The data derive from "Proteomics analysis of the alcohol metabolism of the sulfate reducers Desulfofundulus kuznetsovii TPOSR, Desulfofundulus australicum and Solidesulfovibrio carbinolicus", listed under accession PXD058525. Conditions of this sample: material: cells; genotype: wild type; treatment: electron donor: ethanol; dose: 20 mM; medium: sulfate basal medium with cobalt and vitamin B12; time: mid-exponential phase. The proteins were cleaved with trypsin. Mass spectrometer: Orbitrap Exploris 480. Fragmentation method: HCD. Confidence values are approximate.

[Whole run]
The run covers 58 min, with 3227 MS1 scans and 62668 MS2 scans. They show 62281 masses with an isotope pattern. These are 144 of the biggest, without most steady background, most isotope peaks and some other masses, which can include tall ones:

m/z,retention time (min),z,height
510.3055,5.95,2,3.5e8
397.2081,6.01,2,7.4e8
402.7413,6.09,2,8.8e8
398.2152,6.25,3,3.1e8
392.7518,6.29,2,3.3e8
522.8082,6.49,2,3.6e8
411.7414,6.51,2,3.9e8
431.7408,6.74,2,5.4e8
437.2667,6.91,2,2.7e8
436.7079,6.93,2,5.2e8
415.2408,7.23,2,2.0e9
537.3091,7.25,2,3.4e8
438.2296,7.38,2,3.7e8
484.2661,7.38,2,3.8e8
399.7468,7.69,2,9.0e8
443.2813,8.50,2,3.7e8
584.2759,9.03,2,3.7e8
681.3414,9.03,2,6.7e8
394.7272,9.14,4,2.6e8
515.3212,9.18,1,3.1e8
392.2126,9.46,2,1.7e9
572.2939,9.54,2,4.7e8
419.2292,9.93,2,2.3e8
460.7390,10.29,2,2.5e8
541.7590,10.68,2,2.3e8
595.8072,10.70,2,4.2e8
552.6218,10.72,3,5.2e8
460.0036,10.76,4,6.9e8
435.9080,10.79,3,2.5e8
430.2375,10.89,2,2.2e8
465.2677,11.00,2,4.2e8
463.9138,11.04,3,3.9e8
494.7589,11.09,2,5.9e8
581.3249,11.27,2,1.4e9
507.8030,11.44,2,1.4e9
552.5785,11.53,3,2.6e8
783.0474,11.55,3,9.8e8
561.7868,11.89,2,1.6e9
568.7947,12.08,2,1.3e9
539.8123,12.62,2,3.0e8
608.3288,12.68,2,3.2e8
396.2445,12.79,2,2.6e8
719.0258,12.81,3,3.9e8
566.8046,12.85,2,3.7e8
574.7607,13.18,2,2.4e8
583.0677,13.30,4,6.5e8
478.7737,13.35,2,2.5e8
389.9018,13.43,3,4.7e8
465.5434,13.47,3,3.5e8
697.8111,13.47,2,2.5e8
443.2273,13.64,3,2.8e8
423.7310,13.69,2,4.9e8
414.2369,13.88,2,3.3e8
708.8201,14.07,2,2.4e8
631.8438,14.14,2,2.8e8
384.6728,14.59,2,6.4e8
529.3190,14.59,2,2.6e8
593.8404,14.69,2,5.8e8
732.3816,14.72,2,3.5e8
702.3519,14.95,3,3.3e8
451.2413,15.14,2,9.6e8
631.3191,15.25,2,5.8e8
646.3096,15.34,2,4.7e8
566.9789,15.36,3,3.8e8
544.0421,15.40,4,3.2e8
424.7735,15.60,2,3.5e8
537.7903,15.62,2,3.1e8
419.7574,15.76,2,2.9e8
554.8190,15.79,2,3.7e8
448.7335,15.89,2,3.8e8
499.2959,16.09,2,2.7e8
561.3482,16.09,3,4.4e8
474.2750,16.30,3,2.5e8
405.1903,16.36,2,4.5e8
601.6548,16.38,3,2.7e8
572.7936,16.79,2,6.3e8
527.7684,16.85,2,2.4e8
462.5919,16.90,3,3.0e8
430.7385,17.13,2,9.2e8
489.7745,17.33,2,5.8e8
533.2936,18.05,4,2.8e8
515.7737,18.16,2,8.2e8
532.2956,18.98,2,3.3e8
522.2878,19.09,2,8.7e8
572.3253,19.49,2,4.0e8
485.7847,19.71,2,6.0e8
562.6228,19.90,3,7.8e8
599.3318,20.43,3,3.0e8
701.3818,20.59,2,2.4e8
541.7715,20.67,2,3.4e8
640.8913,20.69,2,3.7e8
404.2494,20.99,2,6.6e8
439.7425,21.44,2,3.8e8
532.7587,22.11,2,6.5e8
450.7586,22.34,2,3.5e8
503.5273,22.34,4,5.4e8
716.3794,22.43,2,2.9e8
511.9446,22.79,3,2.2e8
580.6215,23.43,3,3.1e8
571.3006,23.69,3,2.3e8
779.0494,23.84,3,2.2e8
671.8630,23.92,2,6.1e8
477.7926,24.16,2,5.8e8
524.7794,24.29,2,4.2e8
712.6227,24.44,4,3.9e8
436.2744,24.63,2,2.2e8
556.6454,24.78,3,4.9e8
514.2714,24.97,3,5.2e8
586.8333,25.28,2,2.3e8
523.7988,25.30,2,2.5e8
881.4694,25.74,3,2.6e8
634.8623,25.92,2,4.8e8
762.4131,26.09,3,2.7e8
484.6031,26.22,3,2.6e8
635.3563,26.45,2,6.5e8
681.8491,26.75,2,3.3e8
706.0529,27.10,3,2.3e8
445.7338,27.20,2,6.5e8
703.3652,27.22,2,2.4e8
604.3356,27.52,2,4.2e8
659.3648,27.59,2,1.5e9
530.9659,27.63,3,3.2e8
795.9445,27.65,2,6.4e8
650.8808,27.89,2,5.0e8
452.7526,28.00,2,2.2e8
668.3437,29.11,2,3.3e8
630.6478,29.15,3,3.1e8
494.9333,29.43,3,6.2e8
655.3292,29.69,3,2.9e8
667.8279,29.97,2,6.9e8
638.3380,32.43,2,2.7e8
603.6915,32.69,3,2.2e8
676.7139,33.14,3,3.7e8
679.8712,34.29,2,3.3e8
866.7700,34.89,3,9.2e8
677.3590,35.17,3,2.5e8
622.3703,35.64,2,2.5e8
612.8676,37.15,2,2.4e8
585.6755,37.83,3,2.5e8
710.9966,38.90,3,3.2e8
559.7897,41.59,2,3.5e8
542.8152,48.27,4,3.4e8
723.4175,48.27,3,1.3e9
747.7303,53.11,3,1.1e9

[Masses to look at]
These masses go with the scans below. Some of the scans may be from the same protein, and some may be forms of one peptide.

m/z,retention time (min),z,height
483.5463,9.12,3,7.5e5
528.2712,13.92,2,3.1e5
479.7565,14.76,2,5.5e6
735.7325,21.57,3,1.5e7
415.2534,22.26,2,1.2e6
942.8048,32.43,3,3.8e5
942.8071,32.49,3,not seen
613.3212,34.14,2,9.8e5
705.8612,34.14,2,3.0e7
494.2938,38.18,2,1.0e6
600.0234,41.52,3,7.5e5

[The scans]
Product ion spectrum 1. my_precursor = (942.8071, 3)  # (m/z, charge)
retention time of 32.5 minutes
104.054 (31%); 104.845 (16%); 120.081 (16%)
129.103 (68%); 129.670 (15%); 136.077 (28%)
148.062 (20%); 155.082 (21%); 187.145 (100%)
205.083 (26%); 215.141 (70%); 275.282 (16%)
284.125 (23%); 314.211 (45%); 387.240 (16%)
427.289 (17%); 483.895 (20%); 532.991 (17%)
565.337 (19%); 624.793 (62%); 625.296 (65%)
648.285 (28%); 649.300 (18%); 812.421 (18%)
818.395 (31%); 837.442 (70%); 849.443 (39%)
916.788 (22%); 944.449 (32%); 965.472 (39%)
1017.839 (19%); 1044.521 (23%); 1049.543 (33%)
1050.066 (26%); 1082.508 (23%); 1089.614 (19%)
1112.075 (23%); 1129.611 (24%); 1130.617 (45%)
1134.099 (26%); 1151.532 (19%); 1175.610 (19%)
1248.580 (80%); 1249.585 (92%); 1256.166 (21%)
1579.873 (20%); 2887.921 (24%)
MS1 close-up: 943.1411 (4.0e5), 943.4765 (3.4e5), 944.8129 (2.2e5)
Ranking:
#1 TIVLAYKLDASGMSQPGEFGIDKEAGE - 90%
Fragment ions: a2 at 187.15 | y12 M+1 at 1249.59 | y12 at 1248.58 | b2 at 215.14 | y12++ M+1 at 625.30 | y12++ at 624.79 | b3 at 314.21 | y9 at 965.47 | immonium M at 104.05 | y8 at 818.40 | y6 at 648.29 | immonium Y at 136.08 | y2 at 205.08 | int PGE at 284.13 | y1 at 148.06 | y11 at 1151.53 | b4 at 427.29 | immonium F at 120.08

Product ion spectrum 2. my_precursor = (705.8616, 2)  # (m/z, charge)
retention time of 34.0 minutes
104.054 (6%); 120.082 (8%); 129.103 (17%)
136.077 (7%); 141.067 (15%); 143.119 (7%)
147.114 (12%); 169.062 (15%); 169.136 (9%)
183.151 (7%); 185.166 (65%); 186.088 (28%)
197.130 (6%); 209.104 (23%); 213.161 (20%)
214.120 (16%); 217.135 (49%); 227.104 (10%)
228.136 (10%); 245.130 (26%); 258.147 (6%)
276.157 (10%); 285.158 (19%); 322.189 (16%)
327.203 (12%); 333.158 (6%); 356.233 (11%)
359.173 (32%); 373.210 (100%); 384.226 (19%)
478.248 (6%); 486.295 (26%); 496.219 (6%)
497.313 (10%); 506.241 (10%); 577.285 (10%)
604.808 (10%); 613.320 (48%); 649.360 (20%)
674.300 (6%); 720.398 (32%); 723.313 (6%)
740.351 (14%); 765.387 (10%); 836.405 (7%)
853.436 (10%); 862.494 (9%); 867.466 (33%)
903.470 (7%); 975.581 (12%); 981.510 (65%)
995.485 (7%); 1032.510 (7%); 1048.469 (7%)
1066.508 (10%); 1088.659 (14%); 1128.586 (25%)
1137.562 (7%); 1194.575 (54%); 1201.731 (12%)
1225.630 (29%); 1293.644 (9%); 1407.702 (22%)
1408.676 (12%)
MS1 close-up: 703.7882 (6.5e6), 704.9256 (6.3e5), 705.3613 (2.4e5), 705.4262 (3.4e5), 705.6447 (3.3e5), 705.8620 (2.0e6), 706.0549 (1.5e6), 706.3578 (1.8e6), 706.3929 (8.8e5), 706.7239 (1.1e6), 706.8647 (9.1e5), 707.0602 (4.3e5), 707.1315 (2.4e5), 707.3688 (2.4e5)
Ranking:
#1 ANPFNFAYLPEK - 99%
Fragment ions: y3 at 373.21 | y8 at 981.51 | int PF-CO at 217.14 | y10++ at 613.32 | y7 at 867.47 | int NPF at 359.17 | y6 at 720.40 | y10 at 1225.63 | b2 at 186.09 | int PF at 245.13 | y4 at 486.30 | y9 at 1128.59 | y5 at 649.36 | y1-H2O at 129.10 | b2-NH3 at 169.06 | y1 at 147.11 | y10-NH3++ at 604.81 | int PE at 227.10 | int PFNF at 506.24 | int PFNFA at 577.29 | y2 at 276.16 | immonium F at 120.08 | immonium Y at 136.08 | b6-NH3 at 674.30 | y2-H2O at 258.15 | int NFA at 333.16 | int NFAY at 496.22
Probably mixed in: IVGGVAVINVGAATETEMKEK [z=3] - b2 at 213.16 | b4 at 327.20 | b6 at 497.31 | y6 at 765.39 | y11 at 1194.58 | y12 at 1293.64

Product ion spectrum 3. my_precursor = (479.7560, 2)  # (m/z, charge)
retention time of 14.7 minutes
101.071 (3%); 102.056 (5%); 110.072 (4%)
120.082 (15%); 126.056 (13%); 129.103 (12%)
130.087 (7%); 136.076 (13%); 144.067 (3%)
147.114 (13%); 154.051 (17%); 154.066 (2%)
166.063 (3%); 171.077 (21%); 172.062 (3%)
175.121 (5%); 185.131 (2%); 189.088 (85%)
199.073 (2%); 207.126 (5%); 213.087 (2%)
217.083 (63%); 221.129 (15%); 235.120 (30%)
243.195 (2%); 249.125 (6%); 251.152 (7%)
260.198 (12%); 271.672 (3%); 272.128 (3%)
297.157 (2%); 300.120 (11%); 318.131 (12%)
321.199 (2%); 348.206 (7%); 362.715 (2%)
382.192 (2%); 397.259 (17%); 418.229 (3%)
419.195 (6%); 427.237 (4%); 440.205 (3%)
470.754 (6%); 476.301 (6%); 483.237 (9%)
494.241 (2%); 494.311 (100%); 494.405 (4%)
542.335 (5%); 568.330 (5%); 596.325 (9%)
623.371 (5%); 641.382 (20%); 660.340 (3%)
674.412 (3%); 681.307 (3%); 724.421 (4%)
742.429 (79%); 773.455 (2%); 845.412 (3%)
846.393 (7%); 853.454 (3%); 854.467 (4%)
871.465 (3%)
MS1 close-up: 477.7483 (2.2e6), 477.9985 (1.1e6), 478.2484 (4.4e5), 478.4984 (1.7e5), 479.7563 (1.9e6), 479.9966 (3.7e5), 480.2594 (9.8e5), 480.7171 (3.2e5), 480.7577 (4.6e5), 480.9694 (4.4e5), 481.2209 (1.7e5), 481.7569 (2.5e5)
Ranking:
#1 SETFPHLK - 99%
Fragment ions: y4 at 494.31 | a2 at 189.09 | y6 at 742.43 | b2 at 217.08 | int PH at 235.12 | y5 at 641.38 | y3 at 397.26 | immonium F at 120.08 | int TF-CO at 221.13 | y1 at 147.11 | b3 at 318.13 | y1-H2O at 129.10 | y2 at 260.20 | b3-H2O at 300.12 | int TFPH at 483.24 | int HL at 251.15 | y1-NH3 at 130.09 | int PHL at 348.21 | int TF at 249.13 | y4-H2O at 476.30 | prec-H2O++ at 470.75 | immonium E at 102.06 | int PH-CO at 207.13 | y7-H2O++ at 427.24 | immonium H at 110.07 | y6-H2O at 724.42 | y7-H2O at 853.45 | b6-H2O at 681.31 | y7 at 871.47 | b2-H2O at 199.07 | y6-H2O++ at 362.72 | int FPH at 382.19

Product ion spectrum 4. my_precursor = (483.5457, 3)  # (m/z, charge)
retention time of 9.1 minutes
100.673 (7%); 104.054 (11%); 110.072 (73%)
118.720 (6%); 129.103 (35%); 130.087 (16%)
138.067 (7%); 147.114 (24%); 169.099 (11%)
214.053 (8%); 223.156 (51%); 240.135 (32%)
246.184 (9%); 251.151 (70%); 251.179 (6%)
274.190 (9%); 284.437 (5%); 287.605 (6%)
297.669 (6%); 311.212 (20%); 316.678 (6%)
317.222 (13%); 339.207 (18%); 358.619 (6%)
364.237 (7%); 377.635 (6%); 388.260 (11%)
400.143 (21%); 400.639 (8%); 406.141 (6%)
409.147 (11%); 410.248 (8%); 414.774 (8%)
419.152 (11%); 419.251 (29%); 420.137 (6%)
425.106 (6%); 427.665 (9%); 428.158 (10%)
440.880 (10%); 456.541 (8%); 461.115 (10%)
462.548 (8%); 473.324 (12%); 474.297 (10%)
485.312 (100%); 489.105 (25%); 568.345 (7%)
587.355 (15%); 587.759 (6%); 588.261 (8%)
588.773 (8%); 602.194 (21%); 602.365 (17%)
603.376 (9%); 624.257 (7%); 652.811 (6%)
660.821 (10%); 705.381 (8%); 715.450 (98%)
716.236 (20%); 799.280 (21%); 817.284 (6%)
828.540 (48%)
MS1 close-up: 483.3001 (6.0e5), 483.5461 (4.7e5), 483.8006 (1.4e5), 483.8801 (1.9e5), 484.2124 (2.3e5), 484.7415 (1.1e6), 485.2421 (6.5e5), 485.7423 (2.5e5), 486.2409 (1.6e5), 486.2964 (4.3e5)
Ranking: unidentified

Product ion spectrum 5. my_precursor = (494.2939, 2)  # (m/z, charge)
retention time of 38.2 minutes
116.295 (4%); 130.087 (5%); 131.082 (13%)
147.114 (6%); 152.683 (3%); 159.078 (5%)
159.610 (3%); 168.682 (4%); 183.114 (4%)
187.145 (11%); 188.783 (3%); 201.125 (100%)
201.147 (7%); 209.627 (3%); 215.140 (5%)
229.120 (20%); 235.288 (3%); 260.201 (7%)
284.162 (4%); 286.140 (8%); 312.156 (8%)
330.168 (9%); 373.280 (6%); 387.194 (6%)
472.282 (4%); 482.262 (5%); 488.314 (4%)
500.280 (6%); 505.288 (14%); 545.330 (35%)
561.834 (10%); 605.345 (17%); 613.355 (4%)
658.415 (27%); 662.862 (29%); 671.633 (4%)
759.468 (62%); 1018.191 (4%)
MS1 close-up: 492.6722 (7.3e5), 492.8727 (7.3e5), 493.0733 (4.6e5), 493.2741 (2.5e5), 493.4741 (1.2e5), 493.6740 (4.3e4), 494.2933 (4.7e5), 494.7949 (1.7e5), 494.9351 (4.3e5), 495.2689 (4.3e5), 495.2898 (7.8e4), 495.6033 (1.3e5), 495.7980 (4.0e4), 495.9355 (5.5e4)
Ranking:
#1 DLTLGDLLK - 99%
Fragment ions: a2 at 201.13 | y7 at 759.47 | y5 at 545.33 | y6 at 658.42 | b2 at 229.12 | int LT-CO at 187.15 | b3 at 330.17 | int LGD at 286.14 | b3-H2O at 312.16 | y2 at 260.20 | y3 at 373.28 | b5 at 500.28 | y1 at 147.11 | b5-H2O at 482.26 | int LT at 215.14 | y1-NH3 at 130.09 | a5 at 472.28 | y4 at 488.31

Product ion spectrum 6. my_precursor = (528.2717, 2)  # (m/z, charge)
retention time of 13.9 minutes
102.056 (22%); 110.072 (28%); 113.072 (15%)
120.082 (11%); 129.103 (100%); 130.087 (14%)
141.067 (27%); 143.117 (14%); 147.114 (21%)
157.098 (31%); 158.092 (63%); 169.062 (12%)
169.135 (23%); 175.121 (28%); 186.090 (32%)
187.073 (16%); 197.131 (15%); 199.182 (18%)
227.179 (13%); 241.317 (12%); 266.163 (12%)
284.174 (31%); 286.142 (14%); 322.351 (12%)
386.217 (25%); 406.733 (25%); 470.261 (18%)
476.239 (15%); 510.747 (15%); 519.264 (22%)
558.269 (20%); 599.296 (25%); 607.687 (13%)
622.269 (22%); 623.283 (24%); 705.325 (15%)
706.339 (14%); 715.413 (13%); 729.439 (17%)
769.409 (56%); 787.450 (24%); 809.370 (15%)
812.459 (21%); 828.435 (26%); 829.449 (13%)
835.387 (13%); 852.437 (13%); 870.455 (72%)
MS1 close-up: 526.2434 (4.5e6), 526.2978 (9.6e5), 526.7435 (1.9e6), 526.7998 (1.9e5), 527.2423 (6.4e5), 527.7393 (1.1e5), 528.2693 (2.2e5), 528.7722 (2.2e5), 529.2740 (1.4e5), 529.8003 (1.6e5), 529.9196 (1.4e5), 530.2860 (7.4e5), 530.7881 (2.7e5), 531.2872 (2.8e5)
Ranking:
#1 NATGLEWHK - 90%
Fragment ions: y1-H2O at 129.10 | y7 at 870.46 | a2 at 158.09 | y6 at 769.41 | b2 at 186.09 | y2 at 284.17 | immonium H at 110.07 | y4 at 599.30 | prec-H2O++ at 519.26 | immonium E at 102.06 | y1 at 147.11 | y3 at 470.26 | y1-NH3 at 130.09 | y7-H2O at 852.44 | y2-H2O at 266.16 | b2-NH3 at 169.06

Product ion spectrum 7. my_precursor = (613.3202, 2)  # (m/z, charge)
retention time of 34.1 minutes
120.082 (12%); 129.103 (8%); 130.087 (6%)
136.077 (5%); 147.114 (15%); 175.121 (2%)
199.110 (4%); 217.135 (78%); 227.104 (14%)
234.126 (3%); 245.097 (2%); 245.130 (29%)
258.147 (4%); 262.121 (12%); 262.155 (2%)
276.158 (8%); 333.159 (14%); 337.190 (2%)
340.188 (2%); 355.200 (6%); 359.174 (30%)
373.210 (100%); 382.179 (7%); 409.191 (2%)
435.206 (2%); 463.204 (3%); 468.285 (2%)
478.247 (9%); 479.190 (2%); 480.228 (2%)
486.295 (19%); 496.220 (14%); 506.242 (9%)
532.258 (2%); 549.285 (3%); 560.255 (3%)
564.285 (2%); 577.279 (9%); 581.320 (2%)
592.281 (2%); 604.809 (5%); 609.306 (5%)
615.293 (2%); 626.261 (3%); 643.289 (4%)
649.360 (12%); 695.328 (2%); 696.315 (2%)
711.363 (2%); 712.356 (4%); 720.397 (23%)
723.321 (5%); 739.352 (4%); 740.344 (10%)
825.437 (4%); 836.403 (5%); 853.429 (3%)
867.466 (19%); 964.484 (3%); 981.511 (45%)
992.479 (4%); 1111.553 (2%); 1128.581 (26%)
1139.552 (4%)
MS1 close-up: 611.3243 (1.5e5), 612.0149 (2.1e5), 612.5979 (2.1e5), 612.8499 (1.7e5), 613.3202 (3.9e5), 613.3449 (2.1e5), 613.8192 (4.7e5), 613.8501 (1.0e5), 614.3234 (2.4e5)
Against scan 2, this peptide measures about 185.08 Da lighter. The two peak together, so the shorter may have broken off the longer in the ion source. Shared peaks include scan 2's y2, y3, y4, y5, y6, y7, y8 and y9.
Ranking:
#1 PFNFAYLPEK - 99%
Fragment ions: y3 at 373.21 | a2 at 217.14 | y8 at 981.51 | b3 at 359.17 | b2 at 245.13 | y9 at 1128.58 | y6 at 720.40 | y7 at 867.47 | y4 at 486.30 | y1 at 147.11 | int PE at 227.10 | int NFA at 333.16 | int NFAY at 496.22 | int FN at 262.12 | y5 at 649.36 | immonium F at 120.08 | b6 at 740.34 | b5 at 577.28 | a4 at 478.25 | b4 at 506.24 | y2 at 276.16 | y1-H2O at 129.10 | int FAY at 382.18 | y1-NH3 at 130.09 | y3-H2O at 355.20 | b6-NH3 at 723.32 | immonium Y at 136.08 | prec-NH3++ at 604.81 | b7-NH3 at 836.40 | y2-H2O at 258.15 | a7 at 825.44 | int PE-CO at 199.11 | b5-NH3 at 560.26 | b7 at 853.43 | y8-NH3 at 964.48 | int FN-CO at 234.13 | a5 at 549.29 | y9-NH3 at 1111.55 | int FNF at 409.19 | y4-H2O at 468.29 | int LPE at 340.19 | int FNFA at 480.23

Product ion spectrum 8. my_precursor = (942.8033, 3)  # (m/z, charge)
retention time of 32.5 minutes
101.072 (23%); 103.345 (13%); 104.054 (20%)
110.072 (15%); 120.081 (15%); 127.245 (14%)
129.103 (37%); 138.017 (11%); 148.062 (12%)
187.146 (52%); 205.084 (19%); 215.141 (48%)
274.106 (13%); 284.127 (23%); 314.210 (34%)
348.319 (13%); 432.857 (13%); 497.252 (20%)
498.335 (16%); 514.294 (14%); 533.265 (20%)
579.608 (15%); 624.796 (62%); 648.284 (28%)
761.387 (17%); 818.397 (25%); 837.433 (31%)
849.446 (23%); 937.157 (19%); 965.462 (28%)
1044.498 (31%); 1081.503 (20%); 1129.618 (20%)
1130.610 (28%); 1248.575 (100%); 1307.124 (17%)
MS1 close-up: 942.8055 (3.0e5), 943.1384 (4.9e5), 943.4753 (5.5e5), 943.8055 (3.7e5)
The same precursor as scan 1 and at about the same time. The peaks in common include that scan's b3, y1, y2, y6, y8, y9, y12 and y12++.
Ranking:
#1 TIVLAYKLDASGMSQPGEFGIDKEAGE - 90%
Fragment ions: y12 at 1248.58 | y12++ at 624.80 | a2 at 187.15 | b2 at 215.14 | b3 at 314.21 | y9 at 965.46 | y6 at 648.28 | y8 at 818.40 | int PGE at 284.13 | immonium Q at 101.07 | y5 at 533.27 | immonium M at 104.05 | y2 at 205.08 | b5 at 498.34 | immonium F at 120.08 | int DAS at 274.11 | y1 at 148.06

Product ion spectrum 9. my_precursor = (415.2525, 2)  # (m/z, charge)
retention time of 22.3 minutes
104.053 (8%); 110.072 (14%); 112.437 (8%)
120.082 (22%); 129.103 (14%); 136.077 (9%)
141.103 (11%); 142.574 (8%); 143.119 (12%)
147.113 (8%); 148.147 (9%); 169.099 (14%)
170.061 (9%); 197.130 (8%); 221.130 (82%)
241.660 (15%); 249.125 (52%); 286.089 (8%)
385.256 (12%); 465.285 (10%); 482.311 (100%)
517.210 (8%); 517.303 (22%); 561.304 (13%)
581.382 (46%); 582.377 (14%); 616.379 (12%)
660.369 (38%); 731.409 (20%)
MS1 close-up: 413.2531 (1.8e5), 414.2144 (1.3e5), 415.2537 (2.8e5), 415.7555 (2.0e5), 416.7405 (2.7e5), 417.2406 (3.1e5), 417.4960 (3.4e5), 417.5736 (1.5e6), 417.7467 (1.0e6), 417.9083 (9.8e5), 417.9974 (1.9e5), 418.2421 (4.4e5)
Ranking:
#1 TFVPPLR - 90%
Fragment ions: y4 at 482.31 | a2 at 221.13 | b2 at 249.13 | y5 at 581.38 | immonium F at 120.08 | y4++ at 241.66 | y3 at 385.26 | y4-NH3 at 465.29 | int VP at 197.13

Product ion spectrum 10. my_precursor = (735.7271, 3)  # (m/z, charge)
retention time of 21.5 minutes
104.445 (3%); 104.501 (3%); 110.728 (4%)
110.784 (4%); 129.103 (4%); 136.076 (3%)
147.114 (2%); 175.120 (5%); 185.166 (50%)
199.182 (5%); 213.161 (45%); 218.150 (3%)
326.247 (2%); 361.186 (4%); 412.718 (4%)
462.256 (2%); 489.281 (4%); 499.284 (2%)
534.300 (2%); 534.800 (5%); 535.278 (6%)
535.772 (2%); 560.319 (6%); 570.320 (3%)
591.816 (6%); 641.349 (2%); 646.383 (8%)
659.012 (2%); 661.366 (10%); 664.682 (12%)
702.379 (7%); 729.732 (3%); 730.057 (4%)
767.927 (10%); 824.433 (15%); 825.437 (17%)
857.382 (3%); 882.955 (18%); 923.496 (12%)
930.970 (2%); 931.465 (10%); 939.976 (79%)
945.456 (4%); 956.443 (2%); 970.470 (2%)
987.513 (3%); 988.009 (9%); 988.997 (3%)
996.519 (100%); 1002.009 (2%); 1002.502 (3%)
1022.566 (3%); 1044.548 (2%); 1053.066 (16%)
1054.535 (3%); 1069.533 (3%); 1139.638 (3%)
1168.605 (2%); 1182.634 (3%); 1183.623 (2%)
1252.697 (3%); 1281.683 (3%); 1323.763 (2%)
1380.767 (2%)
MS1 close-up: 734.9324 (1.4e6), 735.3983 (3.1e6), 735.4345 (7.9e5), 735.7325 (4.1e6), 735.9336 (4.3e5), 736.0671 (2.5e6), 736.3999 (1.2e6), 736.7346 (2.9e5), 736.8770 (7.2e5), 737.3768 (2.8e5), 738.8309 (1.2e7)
Ranking:
#1 VLINDDQDRIVVYTAKGER isolated at M+1 - 90%
Fragment ions: y17++ at 996.52 | y16++ at 939.98 | a2 at 185.17 | b2 at 213.16 | y15++ at 882.96 | y14++ at 825.44 | y18++ at 1053.07 | y7 at 824.43 | y8 at 923.50 | y17+++ at 664.68 | y13++ at 767.93 | y6 at 661.37 | y16-NH3++ at 931.47 | y17-NH3++ at 988.01 | y11++ at 646.38 | y18+++ at 702.38 | y5 at 560.32 | b9++ at 535.28 | b10++ at 591.82 | y1 at 175.12 | y3 at 361.19 | y7++ at 412.72 | y4 at 489.28 | prec-NH3+++ at 729.73 | b9 at 1069.53 | immonium Y at 136.08 | b11 at 1281.68 | y17-H2O++ at 987.51 | b10 at 1182.63 | y9 at 1022.57 | b3 at 326.25 | y8++ at 462.26 | b11++ at 641.35 | b12 at 1380.77 | y18-NH3++ at 1044.55 | y16-H2O++ at 930.97

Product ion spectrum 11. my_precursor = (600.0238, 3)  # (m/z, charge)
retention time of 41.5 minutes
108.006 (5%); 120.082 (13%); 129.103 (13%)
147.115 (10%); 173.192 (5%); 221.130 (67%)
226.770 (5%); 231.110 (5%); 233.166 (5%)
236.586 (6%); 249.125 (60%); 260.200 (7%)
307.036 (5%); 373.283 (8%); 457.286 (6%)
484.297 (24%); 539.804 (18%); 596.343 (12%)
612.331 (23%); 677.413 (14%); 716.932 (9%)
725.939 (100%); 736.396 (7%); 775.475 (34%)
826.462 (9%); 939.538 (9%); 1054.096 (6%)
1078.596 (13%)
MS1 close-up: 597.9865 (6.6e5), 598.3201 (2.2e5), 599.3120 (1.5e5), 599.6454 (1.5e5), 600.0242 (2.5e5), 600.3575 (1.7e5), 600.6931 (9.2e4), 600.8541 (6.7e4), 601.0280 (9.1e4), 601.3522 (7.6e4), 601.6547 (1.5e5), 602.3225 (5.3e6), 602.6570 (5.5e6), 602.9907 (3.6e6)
Relative to scan 5, the neutral mass is about 810.48 Da heavier. The peaks in common include that scan's y1, y2 and y3.
Ranking:
#1 TFVPPLRDLTLGDLLK - 90%
Fragment ions: y13++ at 725.94 | a2 at 221.13 | b2 at 249.13 | y14++ at 775.48 | y13+++ at 484.30 | y12++ at 677.41 | y1-H2O at 129.10 | immonium F at 120.08 | y1 at 147.12 | y13-H2O++ at 716.93 | y3 at 373.28 | y2 at 260.20

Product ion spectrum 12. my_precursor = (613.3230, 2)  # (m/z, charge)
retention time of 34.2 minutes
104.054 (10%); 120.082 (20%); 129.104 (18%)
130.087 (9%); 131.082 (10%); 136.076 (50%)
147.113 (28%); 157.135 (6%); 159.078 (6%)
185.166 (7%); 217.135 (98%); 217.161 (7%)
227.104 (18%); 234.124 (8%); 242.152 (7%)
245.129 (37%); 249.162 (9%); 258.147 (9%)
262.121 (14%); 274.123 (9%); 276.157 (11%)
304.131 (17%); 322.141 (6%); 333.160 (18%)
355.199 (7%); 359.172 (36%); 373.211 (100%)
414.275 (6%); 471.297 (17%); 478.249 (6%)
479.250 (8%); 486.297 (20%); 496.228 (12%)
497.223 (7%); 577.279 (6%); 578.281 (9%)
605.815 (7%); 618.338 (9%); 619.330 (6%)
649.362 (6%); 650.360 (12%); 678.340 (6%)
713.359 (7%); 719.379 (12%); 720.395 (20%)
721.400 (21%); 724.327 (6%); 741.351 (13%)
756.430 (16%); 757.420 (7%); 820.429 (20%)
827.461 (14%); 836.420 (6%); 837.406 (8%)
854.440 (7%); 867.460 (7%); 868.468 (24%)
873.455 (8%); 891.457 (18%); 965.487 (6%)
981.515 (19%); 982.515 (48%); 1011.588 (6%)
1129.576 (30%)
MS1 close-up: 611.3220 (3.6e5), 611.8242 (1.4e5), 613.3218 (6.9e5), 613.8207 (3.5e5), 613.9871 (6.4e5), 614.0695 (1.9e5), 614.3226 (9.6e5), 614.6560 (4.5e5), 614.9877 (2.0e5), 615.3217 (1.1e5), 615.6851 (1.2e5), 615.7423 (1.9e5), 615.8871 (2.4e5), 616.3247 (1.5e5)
Same precursor as scan 7 and at about the same time. The peaks in common include that scan's y1, y2, y3, y4, y5, y6, y7 and y8.
Ranking:
#1 PFNFAYLPEK - 99%
Fragment ions: y3 at 373.21 | a2 at 217.14 | immonium Y at 136.08 | b2 at 245.13 | b3 at 359.17 | y1 at 147.11 | immonium F at 120.08 | y4 at 486.30 | y6 at 720.40 | y8 at 981.52 | int PE at 227.10 | y1-H2O at 129.10 | int NFA at 333.16 | int FN at 262.12 | y2 at 276.16 | y1-NH3 at 130.09 | y2-H2O at 258.15 | int FN-CO at 234.12 | y7 at 867.46 | y3-H2O at 355.20 | b5 at 577.28 | y5 at 649.36

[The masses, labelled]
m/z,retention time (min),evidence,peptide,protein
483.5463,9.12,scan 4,unknown,-
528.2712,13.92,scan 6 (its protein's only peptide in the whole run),NATGLEWHK,Probable membrane transporter protein (A0A4P6HXT9) (rests on one peptide)
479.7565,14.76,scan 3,SETFPHLK,AMP-binding protein (A0A4P6HJQ8)
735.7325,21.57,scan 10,VLINDDQDRIVVYTAKGER isolated at M+1,VCBS repeat-containing protein (A0A4P6HGS3)
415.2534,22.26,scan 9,TFVPPLR,AMP-binding protein (A0A4P6HJQ8)
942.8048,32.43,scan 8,TIVLAYKLDASGMSQPGEFGIDKEAGE,VCBS repeat-containing protein (A0A4P6HGS3)
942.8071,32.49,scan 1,TIVLAYKLDASGMSQPGEFGIDKEAGE,VCBS repeat-containing protein (A0A4P6HGS3)
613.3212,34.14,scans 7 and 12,PFNFAYLPEK,VCBS repeat-containing protein (A0A4P6HGS3)
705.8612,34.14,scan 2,ANPFNFAYLPEK,VCBS repeat-containing protein (A0A4P6HGS3)
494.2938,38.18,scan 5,DLTLGDLLK,AMP-binding protein (A0A4P6HJQ8)
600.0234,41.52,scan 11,TFVPPLRDLTLGDLLK,AMP-binding protein (A0A4P6HJQ8)

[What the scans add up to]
- Scans 1, 2, 7, 8, 10 and 12: 4 peptides of VCBS repeat-containing protein (C3Y92_03105, A0A4P6HGS3, Solidesulfovibrio carbinolicus). These scans cover residues 359-370, 375-393 and 529-555 of its 555 residues.
- Scans 3, 5, 9 and 11: 4 peptides of AMP-binding protein (C3Y92_09035, A0A4P6HJQ8, Solidesulfovibrio carbinolicus). These scans cover residues 2-17 and 145-152 of its 551 residues.